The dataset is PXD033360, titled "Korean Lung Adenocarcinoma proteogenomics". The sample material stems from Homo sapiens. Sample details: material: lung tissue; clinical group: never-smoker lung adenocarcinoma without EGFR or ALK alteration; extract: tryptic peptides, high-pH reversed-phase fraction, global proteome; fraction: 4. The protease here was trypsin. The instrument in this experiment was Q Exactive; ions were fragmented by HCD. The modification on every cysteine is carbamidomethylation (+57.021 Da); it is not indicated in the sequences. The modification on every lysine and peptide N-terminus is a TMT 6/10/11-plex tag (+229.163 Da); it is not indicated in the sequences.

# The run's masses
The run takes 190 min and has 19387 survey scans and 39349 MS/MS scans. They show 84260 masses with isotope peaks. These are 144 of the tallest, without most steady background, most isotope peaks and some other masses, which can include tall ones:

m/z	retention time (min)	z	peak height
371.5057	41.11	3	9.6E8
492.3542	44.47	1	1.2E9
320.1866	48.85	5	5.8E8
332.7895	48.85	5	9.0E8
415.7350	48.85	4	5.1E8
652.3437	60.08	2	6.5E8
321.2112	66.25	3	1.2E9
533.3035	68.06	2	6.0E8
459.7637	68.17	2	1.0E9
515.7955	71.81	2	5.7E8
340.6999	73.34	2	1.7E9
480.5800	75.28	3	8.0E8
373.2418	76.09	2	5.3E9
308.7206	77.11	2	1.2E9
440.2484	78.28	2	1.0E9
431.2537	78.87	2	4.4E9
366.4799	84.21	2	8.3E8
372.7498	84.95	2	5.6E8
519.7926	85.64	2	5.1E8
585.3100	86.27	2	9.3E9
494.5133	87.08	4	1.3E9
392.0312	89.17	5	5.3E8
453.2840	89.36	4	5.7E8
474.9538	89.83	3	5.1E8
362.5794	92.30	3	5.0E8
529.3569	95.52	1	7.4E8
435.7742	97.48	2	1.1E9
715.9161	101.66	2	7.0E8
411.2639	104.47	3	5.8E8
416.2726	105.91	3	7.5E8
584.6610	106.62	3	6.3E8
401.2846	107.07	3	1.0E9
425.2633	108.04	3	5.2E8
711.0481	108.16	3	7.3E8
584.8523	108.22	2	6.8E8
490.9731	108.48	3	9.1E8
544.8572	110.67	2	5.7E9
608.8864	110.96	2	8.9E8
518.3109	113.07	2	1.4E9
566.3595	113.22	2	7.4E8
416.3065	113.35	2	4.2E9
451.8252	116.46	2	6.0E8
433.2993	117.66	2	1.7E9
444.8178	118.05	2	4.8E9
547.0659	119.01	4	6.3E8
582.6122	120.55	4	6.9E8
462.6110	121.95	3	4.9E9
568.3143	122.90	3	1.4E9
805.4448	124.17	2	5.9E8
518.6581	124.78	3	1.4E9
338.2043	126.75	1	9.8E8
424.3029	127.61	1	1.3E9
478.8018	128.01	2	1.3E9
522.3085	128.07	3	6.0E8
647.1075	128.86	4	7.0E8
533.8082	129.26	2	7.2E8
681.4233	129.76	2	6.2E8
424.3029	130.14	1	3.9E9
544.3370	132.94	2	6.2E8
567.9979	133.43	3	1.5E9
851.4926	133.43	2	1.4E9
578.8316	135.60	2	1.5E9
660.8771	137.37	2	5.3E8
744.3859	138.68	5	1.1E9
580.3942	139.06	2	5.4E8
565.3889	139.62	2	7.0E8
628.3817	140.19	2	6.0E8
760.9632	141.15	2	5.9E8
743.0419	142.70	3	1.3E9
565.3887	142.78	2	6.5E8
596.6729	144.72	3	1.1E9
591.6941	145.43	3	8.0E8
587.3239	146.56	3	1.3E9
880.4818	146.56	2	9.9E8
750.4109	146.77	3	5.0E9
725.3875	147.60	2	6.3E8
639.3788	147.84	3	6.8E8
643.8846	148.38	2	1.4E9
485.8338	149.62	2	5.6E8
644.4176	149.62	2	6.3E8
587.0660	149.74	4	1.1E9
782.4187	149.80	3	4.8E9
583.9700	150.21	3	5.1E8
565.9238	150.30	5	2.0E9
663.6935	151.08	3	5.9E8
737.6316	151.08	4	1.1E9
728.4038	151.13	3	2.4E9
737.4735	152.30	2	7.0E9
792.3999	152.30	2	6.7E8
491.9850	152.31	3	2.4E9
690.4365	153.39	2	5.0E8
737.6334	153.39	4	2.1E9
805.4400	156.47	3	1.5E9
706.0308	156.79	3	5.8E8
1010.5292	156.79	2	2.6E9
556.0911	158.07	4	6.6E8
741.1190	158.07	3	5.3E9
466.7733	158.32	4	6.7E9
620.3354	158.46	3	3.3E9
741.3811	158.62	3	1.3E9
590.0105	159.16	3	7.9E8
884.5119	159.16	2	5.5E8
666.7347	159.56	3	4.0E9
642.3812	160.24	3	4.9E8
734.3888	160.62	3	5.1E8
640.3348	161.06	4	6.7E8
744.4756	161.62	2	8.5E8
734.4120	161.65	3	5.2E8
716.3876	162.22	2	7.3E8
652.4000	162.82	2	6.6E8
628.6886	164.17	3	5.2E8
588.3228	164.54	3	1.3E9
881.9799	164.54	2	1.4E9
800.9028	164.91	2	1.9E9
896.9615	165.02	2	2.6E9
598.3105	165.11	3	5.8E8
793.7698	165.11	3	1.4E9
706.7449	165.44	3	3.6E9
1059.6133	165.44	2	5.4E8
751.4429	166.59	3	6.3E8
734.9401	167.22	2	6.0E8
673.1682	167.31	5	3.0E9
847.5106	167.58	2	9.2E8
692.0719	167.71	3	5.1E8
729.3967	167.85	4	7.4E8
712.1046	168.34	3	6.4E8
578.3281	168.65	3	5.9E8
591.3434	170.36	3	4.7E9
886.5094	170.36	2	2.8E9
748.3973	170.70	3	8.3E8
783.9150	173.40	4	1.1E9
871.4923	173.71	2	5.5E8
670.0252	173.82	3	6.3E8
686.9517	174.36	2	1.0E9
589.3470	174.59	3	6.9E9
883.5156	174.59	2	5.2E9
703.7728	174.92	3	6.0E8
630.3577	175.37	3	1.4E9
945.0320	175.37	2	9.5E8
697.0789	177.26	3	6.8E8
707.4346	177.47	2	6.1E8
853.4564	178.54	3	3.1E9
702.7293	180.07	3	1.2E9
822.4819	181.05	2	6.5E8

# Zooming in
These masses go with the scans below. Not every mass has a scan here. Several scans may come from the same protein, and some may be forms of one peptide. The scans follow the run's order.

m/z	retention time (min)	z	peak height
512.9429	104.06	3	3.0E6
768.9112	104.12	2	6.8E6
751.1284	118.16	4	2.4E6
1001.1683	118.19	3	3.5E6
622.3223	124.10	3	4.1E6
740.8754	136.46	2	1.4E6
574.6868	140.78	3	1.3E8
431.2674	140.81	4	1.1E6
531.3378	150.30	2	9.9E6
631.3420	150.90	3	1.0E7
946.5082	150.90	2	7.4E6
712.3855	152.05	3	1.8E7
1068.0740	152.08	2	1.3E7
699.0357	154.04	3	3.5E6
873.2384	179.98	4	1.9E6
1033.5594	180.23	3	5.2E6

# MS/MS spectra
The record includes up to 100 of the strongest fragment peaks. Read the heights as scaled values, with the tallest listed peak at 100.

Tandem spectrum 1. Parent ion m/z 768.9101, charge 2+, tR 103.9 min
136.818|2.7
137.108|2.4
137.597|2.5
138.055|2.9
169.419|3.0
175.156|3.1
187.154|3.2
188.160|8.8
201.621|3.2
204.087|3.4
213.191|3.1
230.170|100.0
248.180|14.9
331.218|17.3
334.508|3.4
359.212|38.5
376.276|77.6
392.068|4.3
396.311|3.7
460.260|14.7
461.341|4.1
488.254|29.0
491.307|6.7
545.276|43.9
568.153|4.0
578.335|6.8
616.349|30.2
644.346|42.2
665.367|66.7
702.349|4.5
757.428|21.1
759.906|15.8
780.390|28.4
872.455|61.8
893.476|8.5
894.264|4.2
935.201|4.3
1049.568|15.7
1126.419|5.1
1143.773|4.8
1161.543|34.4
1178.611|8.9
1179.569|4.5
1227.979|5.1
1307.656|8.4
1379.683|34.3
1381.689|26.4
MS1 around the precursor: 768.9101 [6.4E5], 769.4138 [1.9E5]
Fragment annotation: 376.276 y1+ +K; 491.307 y2+ +D; 578.335 y3+ +S; 665.367 y4+ +S; 780.390 y5+ +D; 893.476 y6+ +I; 1049.568 y8+ +GV; 1178.611 y9+ +E; 359.212 b1+ +E; 488.254 b2+ +E; 545.276 b3+ +G; 644.346 b4+ +V; 757.428 b5+ +I; 872.455 b6+ +D; 1161.543 b9+ +SSD; 331.218 a1+; 460.260 a2+; 616.349 a4+; 759.906 precursor-H2O++; 230.170 cleaved tag
Best hit: EEGVIDSSDK
Confidence: 99%
From: Eukaryotic translation initiation factor 5 (EIF5, P55010)

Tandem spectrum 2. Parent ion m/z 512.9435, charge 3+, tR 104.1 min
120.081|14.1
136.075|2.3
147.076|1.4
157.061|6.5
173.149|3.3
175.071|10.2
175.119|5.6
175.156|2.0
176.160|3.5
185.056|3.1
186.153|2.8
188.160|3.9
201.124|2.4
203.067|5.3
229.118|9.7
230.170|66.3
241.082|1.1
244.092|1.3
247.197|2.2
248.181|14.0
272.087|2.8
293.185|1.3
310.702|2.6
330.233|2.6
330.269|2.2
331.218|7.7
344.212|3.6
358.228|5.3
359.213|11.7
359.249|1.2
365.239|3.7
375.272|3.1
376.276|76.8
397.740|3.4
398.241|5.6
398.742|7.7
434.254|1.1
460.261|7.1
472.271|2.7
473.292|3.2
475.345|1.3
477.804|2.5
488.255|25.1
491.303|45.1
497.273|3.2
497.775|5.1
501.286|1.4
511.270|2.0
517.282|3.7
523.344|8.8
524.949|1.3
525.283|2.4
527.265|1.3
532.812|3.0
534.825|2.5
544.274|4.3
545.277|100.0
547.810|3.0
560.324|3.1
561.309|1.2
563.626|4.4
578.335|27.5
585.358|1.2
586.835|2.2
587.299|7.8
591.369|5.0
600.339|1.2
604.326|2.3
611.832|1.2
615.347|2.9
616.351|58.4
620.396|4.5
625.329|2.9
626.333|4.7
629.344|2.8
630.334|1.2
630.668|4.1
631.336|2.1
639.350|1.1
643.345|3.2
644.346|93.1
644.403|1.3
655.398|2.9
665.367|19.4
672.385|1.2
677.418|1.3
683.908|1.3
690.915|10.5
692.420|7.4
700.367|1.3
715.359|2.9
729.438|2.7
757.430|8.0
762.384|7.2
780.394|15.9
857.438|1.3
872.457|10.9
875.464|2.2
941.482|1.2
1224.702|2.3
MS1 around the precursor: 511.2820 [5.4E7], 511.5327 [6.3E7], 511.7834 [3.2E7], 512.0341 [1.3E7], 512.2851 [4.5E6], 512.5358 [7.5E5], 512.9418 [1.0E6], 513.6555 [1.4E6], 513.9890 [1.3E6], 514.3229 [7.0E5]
The same neutral mass as scan 1, in a different charge state and at about the same time. The peaks in common include that scan's b4+, b5+, b6+, y1+, y2+, y3+, y4+ and y5+.
Fragment annotation: 376.276 y1+ +K; 491.303 y2+ +D; 578.335 y3+ +S; 665.367 y4+ +S; 780.394 y5+ +D; 525.283 y8++ +GVI; 359.213 b1+ +E; 488.255 b2+ +E; 545.277 b3+ +G; 644.346 b4+ +V; 757.430 b5+ +I; 872.457 b6+ +D; 359.249 y1-NH3+; 473.292 y2-H2O+; 560.324 y3-H2O+; 561.309 y3-NH3+; 762.384 y5-H2O+; 875.464 y6-H2O+; 527.265 b3-H2O+; 626.333 b4-H2O+; 941.482 b7-H2O+; 331.218 a1+; 460.261 a2+; 517.282 a3+; 616.351 a4+; 729.438 a5+; 147.076 int SS-CO; 157.061 int SS-H2O; 175.071 int SS; 185.056 int DS-H2O; 201.124 int ID-CO; 203.067 int DS; 229.118 int ID; 230.170 cleaved tag
Best hit: EEGVIDSSDK
Confidence: 99%
From: Eukaryotic translation initiation factor 5 (EIF5, P55010)

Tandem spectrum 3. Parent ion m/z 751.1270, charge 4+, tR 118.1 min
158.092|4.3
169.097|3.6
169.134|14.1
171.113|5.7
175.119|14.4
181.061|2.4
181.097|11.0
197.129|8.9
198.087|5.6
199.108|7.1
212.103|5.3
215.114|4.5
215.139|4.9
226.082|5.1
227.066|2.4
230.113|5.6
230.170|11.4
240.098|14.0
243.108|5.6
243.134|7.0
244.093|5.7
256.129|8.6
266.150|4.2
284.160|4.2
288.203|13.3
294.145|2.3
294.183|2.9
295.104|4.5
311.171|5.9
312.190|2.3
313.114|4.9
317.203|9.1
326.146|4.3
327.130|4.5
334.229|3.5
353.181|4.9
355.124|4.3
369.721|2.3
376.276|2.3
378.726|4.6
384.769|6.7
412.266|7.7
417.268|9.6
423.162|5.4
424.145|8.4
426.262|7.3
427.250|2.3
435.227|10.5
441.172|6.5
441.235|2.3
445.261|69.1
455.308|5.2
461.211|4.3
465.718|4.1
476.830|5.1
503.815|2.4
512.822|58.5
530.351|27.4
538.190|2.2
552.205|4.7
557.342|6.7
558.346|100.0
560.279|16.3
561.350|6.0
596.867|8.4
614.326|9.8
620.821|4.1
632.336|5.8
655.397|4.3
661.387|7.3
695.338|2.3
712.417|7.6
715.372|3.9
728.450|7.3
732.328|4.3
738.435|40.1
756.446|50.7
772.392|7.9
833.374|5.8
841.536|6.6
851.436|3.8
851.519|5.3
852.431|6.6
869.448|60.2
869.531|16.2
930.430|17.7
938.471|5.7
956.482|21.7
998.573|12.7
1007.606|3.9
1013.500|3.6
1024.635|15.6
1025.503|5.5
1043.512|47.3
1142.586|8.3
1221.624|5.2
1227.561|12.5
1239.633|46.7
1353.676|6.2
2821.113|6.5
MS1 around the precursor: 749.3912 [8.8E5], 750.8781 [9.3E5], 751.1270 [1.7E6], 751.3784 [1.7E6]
Fragment annotation: 175.119 y1+ +R; 288.203 y2+ +L; 632.336 y5+ +SQE; 317.203 b1+ +S; 445.261 b2+ +Q; 558.346 b3+ +L; 655.397 b4+ +P; 756.446 b5+ +T; 869.531 b6+ +L; 998.573 b7+ +E; 158.092 y1-NH3+; 614.326 y5-H2O+; 715.372 y6-CH4SO+; 772.392 y7-CH4SO+; 869.448 y8-CH4SO+; 956.482 y9-CH4SO+; 1043.512 y10-CH4SO+; 1142.586 y11-CH4SO+; 1239.633 y12-CH4SO+; 1353.676 y13-CH4SO+; 427.250 b2-H2O+; 738.435 b5-H2O+; 851.519 b6-H2O+; 417.268 a2+; 530.351 a3+; 728.450 a5+; 841.536 a6+; 266.150 int PVS-H2O; 284.160 int PVS; 294.183 int LPT-H2O; 311.171 int NPV; 312.190 int LPT; 441.235 int PTLE; 230.170 cleaved tag
Best hit: SQLPTLEQDGGTQNPVSSPGM(ox)SQELR
Confidence: 90%
From: Transcriptional coactivator YAP1 (YAP1, P46937)

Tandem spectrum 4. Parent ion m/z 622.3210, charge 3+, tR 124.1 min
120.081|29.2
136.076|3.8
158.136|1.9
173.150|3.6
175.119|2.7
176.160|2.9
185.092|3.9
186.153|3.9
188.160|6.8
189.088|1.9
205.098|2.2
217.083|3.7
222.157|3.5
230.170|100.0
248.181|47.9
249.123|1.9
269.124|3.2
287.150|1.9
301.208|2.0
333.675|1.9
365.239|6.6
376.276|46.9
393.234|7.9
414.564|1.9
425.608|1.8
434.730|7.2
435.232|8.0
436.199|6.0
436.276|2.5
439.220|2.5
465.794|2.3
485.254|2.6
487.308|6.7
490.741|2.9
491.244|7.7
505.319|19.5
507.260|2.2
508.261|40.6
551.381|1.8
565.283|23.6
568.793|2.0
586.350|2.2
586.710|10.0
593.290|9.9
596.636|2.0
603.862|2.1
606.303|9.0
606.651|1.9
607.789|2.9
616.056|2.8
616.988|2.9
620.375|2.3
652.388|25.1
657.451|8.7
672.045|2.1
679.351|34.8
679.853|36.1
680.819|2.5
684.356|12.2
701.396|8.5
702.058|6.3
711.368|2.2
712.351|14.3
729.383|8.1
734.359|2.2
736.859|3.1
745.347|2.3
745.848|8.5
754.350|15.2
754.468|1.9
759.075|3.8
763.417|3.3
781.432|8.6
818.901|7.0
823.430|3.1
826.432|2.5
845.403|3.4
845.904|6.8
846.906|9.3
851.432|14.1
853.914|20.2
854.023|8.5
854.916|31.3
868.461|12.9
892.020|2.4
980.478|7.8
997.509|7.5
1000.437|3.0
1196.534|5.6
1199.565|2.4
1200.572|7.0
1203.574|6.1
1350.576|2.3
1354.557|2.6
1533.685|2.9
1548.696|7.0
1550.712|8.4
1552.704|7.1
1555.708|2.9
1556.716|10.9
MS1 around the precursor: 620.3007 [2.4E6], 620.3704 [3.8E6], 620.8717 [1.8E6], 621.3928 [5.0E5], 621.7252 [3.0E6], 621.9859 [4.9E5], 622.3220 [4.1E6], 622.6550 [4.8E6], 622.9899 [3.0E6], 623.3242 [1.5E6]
Fragment annotation: 376.276 y1+ +K; 505.319 y2+ +E; 652.388 y3+ +F; 781.432 y4+ +E; 679.351 y9++; 736.859 y10++ +D; 393.234 b1+ +Y; 508.261 b2+ +D; 565.283 b3+ +G; 712.351 b4+ +F; 434.730 b5++ +R; 680.819 b9++; 745.347 b10++ +E; 487.308 y2-H2O+; 763.417 y4-H2O+; 568.793 y7-NH3++; 851.432 b5-NH3+; 490.741 b6-NH3++; 1196.534 b8-NH3+; 365.239 a1+; 684.356 a4+; 120.081 immonium F; 136.076 immonium Y; 230.170 cleaved tag; 435.232 b5++ M+1; 679.853 y9++ M+1
Best hit: YDGFRESEFEK
Confidence: 98%
From: FACT complex subunit SSRP1 (SSRP1, Q08945)

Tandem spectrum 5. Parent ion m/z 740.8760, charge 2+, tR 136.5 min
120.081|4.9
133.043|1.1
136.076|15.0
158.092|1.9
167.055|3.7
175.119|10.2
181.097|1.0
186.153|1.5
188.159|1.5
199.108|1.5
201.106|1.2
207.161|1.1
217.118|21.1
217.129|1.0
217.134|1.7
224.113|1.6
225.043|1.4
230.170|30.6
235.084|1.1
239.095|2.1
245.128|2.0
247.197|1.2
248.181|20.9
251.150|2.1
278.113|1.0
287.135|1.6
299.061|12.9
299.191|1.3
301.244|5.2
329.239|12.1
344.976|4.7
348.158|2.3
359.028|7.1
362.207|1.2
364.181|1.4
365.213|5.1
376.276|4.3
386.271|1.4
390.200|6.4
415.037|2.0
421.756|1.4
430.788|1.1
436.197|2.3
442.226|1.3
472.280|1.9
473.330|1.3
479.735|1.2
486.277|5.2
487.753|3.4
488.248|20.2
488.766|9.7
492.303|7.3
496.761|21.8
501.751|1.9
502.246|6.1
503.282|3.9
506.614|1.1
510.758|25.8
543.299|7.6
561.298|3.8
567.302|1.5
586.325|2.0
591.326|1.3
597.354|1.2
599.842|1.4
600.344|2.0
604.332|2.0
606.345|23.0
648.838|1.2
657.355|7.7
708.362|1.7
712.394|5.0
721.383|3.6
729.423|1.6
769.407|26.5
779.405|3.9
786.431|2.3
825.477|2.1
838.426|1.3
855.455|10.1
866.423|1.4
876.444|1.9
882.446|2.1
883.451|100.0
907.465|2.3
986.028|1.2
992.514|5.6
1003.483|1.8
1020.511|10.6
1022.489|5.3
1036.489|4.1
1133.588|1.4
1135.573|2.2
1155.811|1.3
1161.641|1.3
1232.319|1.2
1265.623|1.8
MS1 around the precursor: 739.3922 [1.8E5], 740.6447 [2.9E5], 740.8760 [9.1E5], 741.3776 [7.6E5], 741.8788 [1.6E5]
Fragment annotation: 217.118 y2+ +PT; 348.158 y3+ +M; 329.239 b1+ +V; 492.303 b2+ +Y; 606.345 b3+ +N; 769.407 b4+ +Y; 883.451 b5+ +N; 1020.511 b6+ +H; 510.758 b6++; 1133.588 b7+ +L; 567.302 b7++; 199.108 y2-H2O+; 866.423 b5-NH3+; 1003.483 b6-NH3+; 501.751 b6-H2O++; 502.246 b6-NH3++; 301.244 a1+; 855.455 a5+; 992.514 a6+; 251.150 int HL; 278.113 int YN; 136.076 immonium Y; 230.170 cleaved tag
Best hit: VYNYNHLMPT
Confidence: 99%
From: Large ribosomal subunit protein eL27 (RPL27, P61353)

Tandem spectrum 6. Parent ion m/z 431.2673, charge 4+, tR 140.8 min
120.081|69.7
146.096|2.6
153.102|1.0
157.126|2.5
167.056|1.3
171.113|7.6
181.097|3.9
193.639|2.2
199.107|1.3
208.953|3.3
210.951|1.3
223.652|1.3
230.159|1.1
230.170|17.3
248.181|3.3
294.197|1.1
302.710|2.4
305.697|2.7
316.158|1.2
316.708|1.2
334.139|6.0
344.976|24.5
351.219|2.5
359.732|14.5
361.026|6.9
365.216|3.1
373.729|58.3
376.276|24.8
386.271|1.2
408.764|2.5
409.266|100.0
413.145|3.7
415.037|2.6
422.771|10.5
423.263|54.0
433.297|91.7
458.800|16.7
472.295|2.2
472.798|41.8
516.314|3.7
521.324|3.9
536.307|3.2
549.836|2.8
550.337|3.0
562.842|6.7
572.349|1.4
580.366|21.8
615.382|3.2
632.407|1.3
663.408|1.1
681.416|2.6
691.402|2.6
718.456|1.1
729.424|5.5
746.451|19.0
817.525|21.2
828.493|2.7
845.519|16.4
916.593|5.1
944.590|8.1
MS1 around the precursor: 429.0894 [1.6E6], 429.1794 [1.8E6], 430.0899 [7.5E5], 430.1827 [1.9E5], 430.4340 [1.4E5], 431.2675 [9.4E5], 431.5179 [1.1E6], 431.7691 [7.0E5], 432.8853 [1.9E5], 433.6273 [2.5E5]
Fragment annotation: 376.276 y1+ +K; 433.297 y2+ +G; 580.366 y3+ +F; 681.416 y4+ +T; 386.271 b1+ +R; 193.639 b1++; 632.407 b3+ +FV; 316.708 b3++; 746.451 b4+ +N; 373.729 b4++; 845.519 b5+ +V; 423.263 b5++; 944.590 b6+ +V; 472.798 b6++; 521.324 b7++ +P; 663.408 y4-H2O+; 516.314 b2-NH3+; 615.382 b3-NH3+; 729.424 b4-NH3+; 365.216 b4-NH3++; 828.493 b5-NH3+; 562.842 b8-H2O++; 718.456 a4+; 817.525 a5+; 916.593 a6+; 171.113 int PT-CO; 181.097 int PT-H2O; 199.107 int PT; 120.081 immonium F; 230.170 cleaved tag
Best hit: RFVNVVPTFGK
Confidence: 99%
From: Ubiquitin-like FUBI-ribosomal protein eS30 fusion protein (FAU, P62861)

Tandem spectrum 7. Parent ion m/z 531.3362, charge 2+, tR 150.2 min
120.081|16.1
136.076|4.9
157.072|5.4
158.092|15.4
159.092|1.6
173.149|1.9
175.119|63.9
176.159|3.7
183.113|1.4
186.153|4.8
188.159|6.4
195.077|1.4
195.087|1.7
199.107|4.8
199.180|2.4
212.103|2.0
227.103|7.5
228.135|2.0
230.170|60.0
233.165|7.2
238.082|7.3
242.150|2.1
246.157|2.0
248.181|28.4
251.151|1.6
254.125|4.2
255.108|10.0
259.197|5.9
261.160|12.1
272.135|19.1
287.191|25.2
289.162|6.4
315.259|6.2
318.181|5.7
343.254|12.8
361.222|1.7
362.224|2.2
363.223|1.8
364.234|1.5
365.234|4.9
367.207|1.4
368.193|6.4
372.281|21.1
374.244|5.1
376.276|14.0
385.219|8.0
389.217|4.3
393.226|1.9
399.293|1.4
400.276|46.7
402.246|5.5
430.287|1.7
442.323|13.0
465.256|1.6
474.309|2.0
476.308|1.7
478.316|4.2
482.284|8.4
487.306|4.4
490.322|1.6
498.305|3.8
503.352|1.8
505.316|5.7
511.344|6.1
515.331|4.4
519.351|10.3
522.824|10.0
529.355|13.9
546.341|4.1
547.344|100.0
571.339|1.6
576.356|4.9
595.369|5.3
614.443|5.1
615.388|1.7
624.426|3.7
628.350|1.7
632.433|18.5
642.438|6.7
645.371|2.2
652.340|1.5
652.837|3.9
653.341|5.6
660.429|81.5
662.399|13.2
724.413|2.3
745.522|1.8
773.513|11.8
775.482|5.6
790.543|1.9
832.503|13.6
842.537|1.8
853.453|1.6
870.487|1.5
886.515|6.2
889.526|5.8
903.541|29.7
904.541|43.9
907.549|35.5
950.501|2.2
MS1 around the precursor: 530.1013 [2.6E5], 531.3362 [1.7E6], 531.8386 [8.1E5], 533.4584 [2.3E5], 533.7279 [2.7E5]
Fragment annotation: 175.119 y1+ +R; 289.162 y2+ +N; 402.246 y3+ +L; 515.331 y4+ +L; 662.399 y5+ +F; 775.482 y6+ +I; 287.191 b1+ +G; 400.276 b2+ +I; 547.344 b3+ +F; 660.429 b4+ +L; 773.513 b5+ +L; 158.092 y1-NH3+; 272.135 y2-NH3+; 385.219 y3-NH3+; 498.305 y4-NH3+; 645.371 y5-NH3+; 259.197 a1+; 372.281 a2+; 519.351 a3+; 632.433 a4+; 745.522 a5+; 522.824 precursor-NH3++; 228.135 int LN; 233.165 int IF-CO; 261.160 int IF; 374.244 int IFL; 120.081 immonium F; 230.170 cleaved tag
Best hit: GIFLLNR
Confidence: 85%
Also possible: GIFILNR - 10%
From: Serine/threonine-protein phosphatase 4 regulatory subunit 3A (PPP4R3A, Q6IN85) (or a close relative)

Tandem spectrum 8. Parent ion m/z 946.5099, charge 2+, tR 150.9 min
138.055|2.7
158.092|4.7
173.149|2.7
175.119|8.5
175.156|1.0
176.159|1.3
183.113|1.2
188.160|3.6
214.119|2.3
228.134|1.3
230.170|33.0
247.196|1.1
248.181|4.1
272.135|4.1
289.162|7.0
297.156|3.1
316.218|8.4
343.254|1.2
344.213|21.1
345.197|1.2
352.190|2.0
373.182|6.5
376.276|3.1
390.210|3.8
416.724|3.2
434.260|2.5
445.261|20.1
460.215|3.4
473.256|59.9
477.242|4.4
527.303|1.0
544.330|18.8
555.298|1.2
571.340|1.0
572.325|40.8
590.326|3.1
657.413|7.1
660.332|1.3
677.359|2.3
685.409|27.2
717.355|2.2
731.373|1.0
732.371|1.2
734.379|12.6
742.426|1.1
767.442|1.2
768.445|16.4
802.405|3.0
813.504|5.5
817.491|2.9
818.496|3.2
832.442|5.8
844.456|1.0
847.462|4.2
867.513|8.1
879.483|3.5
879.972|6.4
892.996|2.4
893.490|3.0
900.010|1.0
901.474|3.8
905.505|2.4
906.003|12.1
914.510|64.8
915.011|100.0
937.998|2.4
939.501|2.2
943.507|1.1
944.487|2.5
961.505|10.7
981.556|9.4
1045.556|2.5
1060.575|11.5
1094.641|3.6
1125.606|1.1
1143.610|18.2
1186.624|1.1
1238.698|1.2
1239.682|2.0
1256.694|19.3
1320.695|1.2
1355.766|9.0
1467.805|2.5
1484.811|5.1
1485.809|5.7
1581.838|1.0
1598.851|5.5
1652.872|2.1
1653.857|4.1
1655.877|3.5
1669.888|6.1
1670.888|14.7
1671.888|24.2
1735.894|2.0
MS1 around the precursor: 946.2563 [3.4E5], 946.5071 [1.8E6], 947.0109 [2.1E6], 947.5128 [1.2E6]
Fragment annotation: 175.119 y1+ +R; 289.162 y3+ +GG; 390.210 y4+ +T; 477.242 y5+ +S; 590.326 y6+ +L; 677.359 y7+ +S; 734.379 y8+ +G; 847.462 y9+ +I; 961.505 y10+ +N; 1060.575 y11+ +V; 1320.695 y13+ +LM(ox); 344.213 b1+ +N; 473.256 b2+ +E; 572.325 b3+ +V; 685.409 b4+ +L; 832.442 b5+ +M(ox); 1045.556 b7+ +VN; 158.092 y1-NH3+; 272.135 y3-NH3+; 373.182 y4-NH3+; 460.215 y5-NH3+; 660.332 y7-NH3+; 717.355 y8-NH3+; 944.487 y10-NH3+; 1143.610 y12-CH4SO+; 1256.694 y13-CH4SO+; 1355.766 y14-CH4SO+; 555.298 b3-NH3+; 768.445 b5-CH4SO+; 867.513 b6-CH4SO+; 981.556 b7-CH4SO+; 1094.641 b8-CH4SO+; 1238.698 b10-CH4SO+; 1484.811 b12-H2O+; 316.218 a1+; 445.261 a2+; 544.330 a3+; 657.413 a4+; 914.510 precursor-CH4SO++; 937.998 precursor-NH3++; 214.119 int VN; 228.134 int NI; 230.170 cleaved tag; 915.011 precursor-CH4SO++ M+1; 1485.809 b12-H2O+ M+1
Best hit: NEVLM(ox)VNIGSLSTGGR
Confidence: 99%
From: Eukaryotic translation initiation factor 2 subunit 3B (EIF2S3B, Q2VIR3) (or a close relative)

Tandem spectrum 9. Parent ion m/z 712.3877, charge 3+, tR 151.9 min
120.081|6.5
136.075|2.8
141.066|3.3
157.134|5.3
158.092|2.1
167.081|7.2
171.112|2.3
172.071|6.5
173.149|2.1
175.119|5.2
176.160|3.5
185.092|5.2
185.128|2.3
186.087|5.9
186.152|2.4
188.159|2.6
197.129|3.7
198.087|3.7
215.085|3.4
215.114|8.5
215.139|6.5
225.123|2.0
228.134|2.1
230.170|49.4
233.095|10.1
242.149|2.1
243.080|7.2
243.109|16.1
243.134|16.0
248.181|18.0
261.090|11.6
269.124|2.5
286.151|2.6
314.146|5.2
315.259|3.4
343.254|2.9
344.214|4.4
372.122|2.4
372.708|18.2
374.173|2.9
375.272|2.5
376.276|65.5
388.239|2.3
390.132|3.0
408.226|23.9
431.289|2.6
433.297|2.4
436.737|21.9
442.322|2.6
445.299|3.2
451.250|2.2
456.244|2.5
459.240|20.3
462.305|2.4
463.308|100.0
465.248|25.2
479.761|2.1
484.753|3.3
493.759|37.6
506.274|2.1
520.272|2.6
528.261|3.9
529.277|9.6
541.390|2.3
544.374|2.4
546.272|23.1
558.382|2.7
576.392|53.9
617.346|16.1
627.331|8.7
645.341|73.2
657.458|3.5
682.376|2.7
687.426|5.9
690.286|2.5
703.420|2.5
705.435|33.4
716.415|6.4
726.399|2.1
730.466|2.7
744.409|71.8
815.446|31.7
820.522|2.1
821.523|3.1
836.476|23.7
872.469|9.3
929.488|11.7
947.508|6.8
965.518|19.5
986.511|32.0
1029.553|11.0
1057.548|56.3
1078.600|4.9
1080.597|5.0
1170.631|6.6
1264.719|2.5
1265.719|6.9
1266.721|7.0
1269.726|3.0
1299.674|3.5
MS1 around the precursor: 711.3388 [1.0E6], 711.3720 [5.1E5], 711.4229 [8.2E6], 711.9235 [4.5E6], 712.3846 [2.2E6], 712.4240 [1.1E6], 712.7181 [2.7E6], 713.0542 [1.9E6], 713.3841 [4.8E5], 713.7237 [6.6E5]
Fragment annotation: 376.276 y1+ +K; 463.308 y2+ +S; 576.392 y3+ +L; 705.435 y4+ +E; 836.476 y5+ +M; 965.518 y6+ +E; 1078.600 y7+ +I; 344.214 b1+ +N; 459.240 b2+ +D; 546.272 b3+ +S; 645.341 b4+ +V; 744.409 b5+ +V; 815.446 b6+ +A; 872.469 b7+ +G; 929.488 b8+ +G; 986.511 b9+ +G; 1057.548 b10+ +A; 1170.631 b11+ +I; 1299.674 b12+ +E; 445.299 y2-H2O+; 558.382 y3-H2O+; 687.426 y4-H2O+; 947.508 y6-H2O+; 528.261 b3-H2O+; 627.331 b4-H2O+; 726.399 b5-H2O+; 617.346 a4+; 716.415 a5+; 1029.553 a10+; 157.134 int AI-CO; 171.112 int VA; 172.071 int GGG; 185.128 int AI; 186.087 int AGG; 215.139 int IE-CO; 225.123 int IE-H2O; 228.134 int VAG; 233.095 int EM-CO; 242.149 int GAI; 243.080 int EM-H2O; 243.109 int AGGG; 243.134 int IE; 261.090 int EM; 372.122 int EME-H2O; 374.173 int IEM; 390.132 int EME; 230.170 cleaved tag
Best hit: NDSVVAGGGAIEMELSK
Confidence: 99%
From: T-complex protein 1 subunit eta (CCT7, Q99832)

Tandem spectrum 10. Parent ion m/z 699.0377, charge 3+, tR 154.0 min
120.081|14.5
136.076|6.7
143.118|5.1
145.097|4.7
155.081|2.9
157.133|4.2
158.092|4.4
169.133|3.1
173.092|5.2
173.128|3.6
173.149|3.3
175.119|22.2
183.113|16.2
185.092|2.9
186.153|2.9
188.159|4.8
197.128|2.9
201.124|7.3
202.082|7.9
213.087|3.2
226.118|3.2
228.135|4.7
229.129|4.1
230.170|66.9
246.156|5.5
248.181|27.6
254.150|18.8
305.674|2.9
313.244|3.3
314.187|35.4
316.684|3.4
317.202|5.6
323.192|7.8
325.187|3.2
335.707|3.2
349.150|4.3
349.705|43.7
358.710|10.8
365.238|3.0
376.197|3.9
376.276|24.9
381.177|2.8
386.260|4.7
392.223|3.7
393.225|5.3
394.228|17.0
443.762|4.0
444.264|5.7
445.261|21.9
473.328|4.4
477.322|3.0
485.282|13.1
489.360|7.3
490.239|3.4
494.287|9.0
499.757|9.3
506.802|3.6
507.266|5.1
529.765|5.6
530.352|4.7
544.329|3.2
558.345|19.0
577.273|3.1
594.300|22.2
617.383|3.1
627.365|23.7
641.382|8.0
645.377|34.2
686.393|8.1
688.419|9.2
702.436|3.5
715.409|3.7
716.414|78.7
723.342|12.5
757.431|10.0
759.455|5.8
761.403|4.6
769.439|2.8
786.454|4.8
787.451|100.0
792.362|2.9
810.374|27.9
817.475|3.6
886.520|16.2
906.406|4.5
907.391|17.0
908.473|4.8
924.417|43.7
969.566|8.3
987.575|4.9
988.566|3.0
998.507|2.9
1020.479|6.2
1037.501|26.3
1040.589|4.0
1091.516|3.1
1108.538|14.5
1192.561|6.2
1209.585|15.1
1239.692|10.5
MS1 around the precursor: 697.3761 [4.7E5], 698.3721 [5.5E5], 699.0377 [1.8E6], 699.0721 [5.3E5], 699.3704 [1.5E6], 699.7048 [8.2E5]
Fragment annotation: 175.119 y1+ +R; 246.156 y2+ +A; 393.225 y3+ +F; 507.266 y4+ +N; 594.300 y5+ +S; 723.342 y6+ +E; 810.374 y7+ +S; 924.417 y8+ +N; 1037.501 y9+ +L; 1108.538 y10+ +A; 1209.585 y11+ +T; 317.202 b1+ +S; 445.261 b2+ +Q; 558.345 b3+ +L; 645.377 b4+ +S; 716.414 b5+ +A; 787.451 b6+ +A; 886.520 b7+ +V; 987.575 b8+ +T; 158.092 y1-NH3+; 229.129 y2-NH3+; 376.197 y3-NH3+; 490.239 y4-NH3+; 577.273 y5-NH3+; 792.362 y7-H2O+; 906.406 y8-H2O+; 907.391 y8-NH3+; 1020.479 y9-NH3+; 1091.516 y10-NH3+; 1192.561 y11-NH3+; 627.365 b4-H2O+; 769.439 b6-H2O+; 969.566 b8-H2O+; 1040.589 b9-H2O+; 530.352 a3+; 617.383 a4+; 688.419 a5+; 759.455 a6+; 145.097 int TA-CO; 155.081 int TA-H2O; 173.092 int TA; 173.128 int LS-CO; 183.113 int LS-H2O; 201.124 int LS; 202.082 int NS; 228.135 int LN; 349.150 int SNF; 120.081 immonium F; 230.170 cleaved tag
Best hit: SQLSAAVTALNSESNFAR
Confidence: 99%
From: Citrate synthase, mitochondrial (CS, O75390)

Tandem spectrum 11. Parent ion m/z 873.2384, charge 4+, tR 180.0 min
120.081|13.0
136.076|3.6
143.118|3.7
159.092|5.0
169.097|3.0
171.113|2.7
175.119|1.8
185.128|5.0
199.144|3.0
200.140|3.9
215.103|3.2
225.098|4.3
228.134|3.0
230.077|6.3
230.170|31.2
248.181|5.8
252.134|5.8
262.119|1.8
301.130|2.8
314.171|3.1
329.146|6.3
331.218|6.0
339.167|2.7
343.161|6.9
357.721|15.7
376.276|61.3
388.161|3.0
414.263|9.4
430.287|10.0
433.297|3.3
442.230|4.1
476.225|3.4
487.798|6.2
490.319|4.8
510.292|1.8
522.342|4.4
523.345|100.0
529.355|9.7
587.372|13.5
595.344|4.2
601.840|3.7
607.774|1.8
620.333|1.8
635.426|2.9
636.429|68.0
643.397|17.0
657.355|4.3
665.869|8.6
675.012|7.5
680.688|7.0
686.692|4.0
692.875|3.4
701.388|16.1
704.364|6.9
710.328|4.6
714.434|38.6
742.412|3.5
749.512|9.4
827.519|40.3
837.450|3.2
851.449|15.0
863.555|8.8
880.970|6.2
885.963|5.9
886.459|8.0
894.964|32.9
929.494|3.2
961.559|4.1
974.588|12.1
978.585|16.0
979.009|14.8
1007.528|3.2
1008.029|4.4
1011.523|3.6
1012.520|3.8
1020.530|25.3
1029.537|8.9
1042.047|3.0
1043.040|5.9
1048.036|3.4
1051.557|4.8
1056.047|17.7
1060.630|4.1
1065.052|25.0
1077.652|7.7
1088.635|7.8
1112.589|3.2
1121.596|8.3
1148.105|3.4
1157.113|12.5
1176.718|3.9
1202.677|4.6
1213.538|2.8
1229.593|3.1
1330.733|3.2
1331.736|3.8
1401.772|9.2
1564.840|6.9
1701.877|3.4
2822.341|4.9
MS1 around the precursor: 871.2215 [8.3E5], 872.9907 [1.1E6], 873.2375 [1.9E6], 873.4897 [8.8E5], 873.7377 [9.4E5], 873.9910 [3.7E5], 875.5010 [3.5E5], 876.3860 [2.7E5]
Fragment annotation: 376.276 y1+ +K; 523.345 y2+ +F; 636.429 y3+ +L; 749.512 y4+ +L; 863.555 y5+ +N; 978.585 y6+ +D; 1077.652 y7+ +V; 1176.718 y8+ +V; 331.218 b1+ +T; 430.287 b2+ +V; 529.355 b3+ +V; 643.397 b4+ +N; 714.434 b5+ +A; 827.519 b6+ +L; 974.588 b7+ +F; 1088.635 b8+ +N; 1202.677 b9+ +N; 1330.733 b10+ +Q; 1401.772 b11+ +A; 1564.840 b12+ +Y; 1701.877 b13+ +H; 851.449 b13++; 894.964 b14++ +S; 979.009 b16++ +PA; 1029.537 b17++ +T; 1065.052 b18++ +A; 1121.596 b19++ +L; 1157.113 b20++ +A; 961.559 y6-NH3+; 1060.630 y7-NH3+; 885.963 b14-H2O++; 886.459 b14-NH3++; 1020.530 b17-H2O++; 1056.047 b18-H2O++; 1112.589 b19-H2O++; 1148.105 b20-H2O++; 143.118 int AV-CO; 169.097 int PA; 171.113 int AV; 185.128 int AL; 199.144 int VV; 200.140 int NL-CO; 215.103 int VD; 225.098 int HS; 228.134 int NL; 230.077 int DN; 262.119 int FN; 301.130 int YH; 314.171 int VVD; 329.146 int VDN; 343.161 int DNL; 388.161 int YHS; 442.230 int VDNL; 120.081 immonium F; 136.076 immonium Y; 230.170 cleaved tag; 1331.736 b10+ M+1
Best hit: TVVNALFNNQAYHSPATALAVVDNLLFK as its M+1 isotope
Confidence: 99%
From: Phospholipid-transporting ATPase ABCA3 (ABCA3, Q99758)

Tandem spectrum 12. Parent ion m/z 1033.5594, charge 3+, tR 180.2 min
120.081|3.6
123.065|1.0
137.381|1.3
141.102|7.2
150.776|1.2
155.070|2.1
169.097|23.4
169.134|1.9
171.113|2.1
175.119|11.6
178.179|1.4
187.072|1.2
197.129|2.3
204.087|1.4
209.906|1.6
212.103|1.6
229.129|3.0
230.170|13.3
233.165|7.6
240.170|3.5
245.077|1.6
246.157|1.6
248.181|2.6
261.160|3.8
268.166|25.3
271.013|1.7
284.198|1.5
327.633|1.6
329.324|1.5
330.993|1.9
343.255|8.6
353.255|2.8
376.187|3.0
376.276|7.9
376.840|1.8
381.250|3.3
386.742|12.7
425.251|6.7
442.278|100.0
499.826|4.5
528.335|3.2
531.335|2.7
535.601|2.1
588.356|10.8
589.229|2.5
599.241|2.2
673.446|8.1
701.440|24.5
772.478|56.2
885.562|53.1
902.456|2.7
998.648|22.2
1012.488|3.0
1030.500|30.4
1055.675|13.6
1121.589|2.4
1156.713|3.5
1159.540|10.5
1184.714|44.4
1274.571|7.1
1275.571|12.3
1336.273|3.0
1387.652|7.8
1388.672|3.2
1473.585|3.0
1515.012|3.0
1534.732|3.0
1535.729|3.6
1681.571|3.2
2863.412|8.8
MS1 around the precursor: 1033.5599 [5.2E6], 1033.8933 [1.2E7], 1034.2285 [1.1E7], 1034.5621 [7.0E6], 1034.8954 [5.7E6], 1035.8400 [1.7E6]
Fragment annotation: 175.119 y1+ +R; 246.157 y2+ +A; 442.278 y4+ +PV; 1030.500 y10+; 1159.540 y11+ +E; 1274.571 y12+ +D; 1387.652 y13+ +L; 1534.732 y14+ +F; 343.255 b1+ +L; 531.335 b3+ +ST; 588.356 b4+ +G; 701.440 b5+ +I; 772.478 b6+ +A; 885.562 b7+ +L; 998.648 b8+ +I; 1055.675 b9+ +G; 1184.714 b10+ +E; 229.129 y2-NH3+; 425.251 y4-NH3+; 1012.488 y10-H2O+; 673.446 a5+; 1156.713 a10+; 141.102 int PA-CO; 169.097 int PA; 169.134 int PV-CO; 171.113 int GI; 187.072 int GE; 197.129 int PV; 233.165 int IF-CO; 245.077 int DE; 261.160 int IF; 268.166 int PAV; 284.198 int LIG; 376.187 int FLD; 381.250 int PAVI; 589.229 int PSTGMD; 120.081 immonium F; 230.170 cleaved tag; 1535.729 y14+ M+1
Best hit: LSTGIALIGEPAVIFLDEPSTGMDPVAR
Confidence: 99%
From: Phospholipid-transporting ATPase ABCA3 (ABCA3, Q99758)

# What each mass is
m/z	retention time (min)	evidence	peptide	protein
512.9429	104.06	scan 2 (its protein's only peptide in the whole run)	EEGVIDSSDK	EIF5 (rests on one peptide)
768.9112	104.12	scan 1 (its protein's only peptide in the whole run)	EEGVIDSSDK	EIF5 (rests on one peptide)
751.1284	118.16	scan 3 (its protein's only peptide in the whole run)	SQLPTLEQDGGTQNPVSSPGM(ox)SQELR	YAP1 (rests on one peptide)
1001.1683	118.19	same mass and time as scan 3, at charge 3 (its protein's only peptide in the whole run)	SQLPTLEQDGGTQNPVSSPGM(ox)SQELR	YAP1 (rests on one peptide)
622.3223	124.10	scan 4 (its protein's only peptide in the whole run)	YDGFRESEFEK	SSRP1 (rests on one peptide)
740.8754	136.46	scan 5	VYNYNHLMPT	RPL27
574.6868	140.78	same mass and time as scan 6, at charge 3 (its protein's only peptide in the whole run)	RFVNVVPTFGK	FAU (rests on one peptide)
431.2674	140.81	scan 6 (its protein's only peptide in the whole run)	RFVNVVPTFGK	FAU (rests on one peptide)
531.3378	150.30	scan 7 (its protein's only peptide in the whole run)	GIFLLNR	PPP4R3A (or a close relative) (rests on one peptide)
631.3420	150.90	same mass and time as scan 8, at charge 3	NEVLM(ox)VNIGSLSTGGR	EIF2S3B (or a close relative)
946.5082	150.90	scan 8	NEVLM(ox)VNIGSLSTGGR	EIF2S3B (or a close relative)
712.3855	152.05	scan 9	NDSVVAGGGAIEMELSK	CCT7
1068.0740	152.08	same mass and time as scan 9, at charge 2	NDSVVAGGGAIEMELSK	CCT7
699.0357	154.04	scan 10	SQLSAAVTALNSESNFAR	CS
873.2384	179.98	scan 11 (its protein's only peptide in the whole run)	TVVNALFNNQAYHSPATALAVVDNLLFK as its M+1 isotope	ABCA3 (rests on one peptide)
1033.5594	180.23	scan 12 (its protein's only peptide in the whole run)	LSTGIALIGEPAVIFLDEPSTGMDPVAR	ABCA3 (rests on one peptide)

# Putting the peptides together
- Scans 11 and 12: 2 peptides of Phospholipid-transporting ATPase ABCA3 (ABCA3, Q99758). These scans cover residues 1036-1063 and 1523-1550 of its 1704 residues.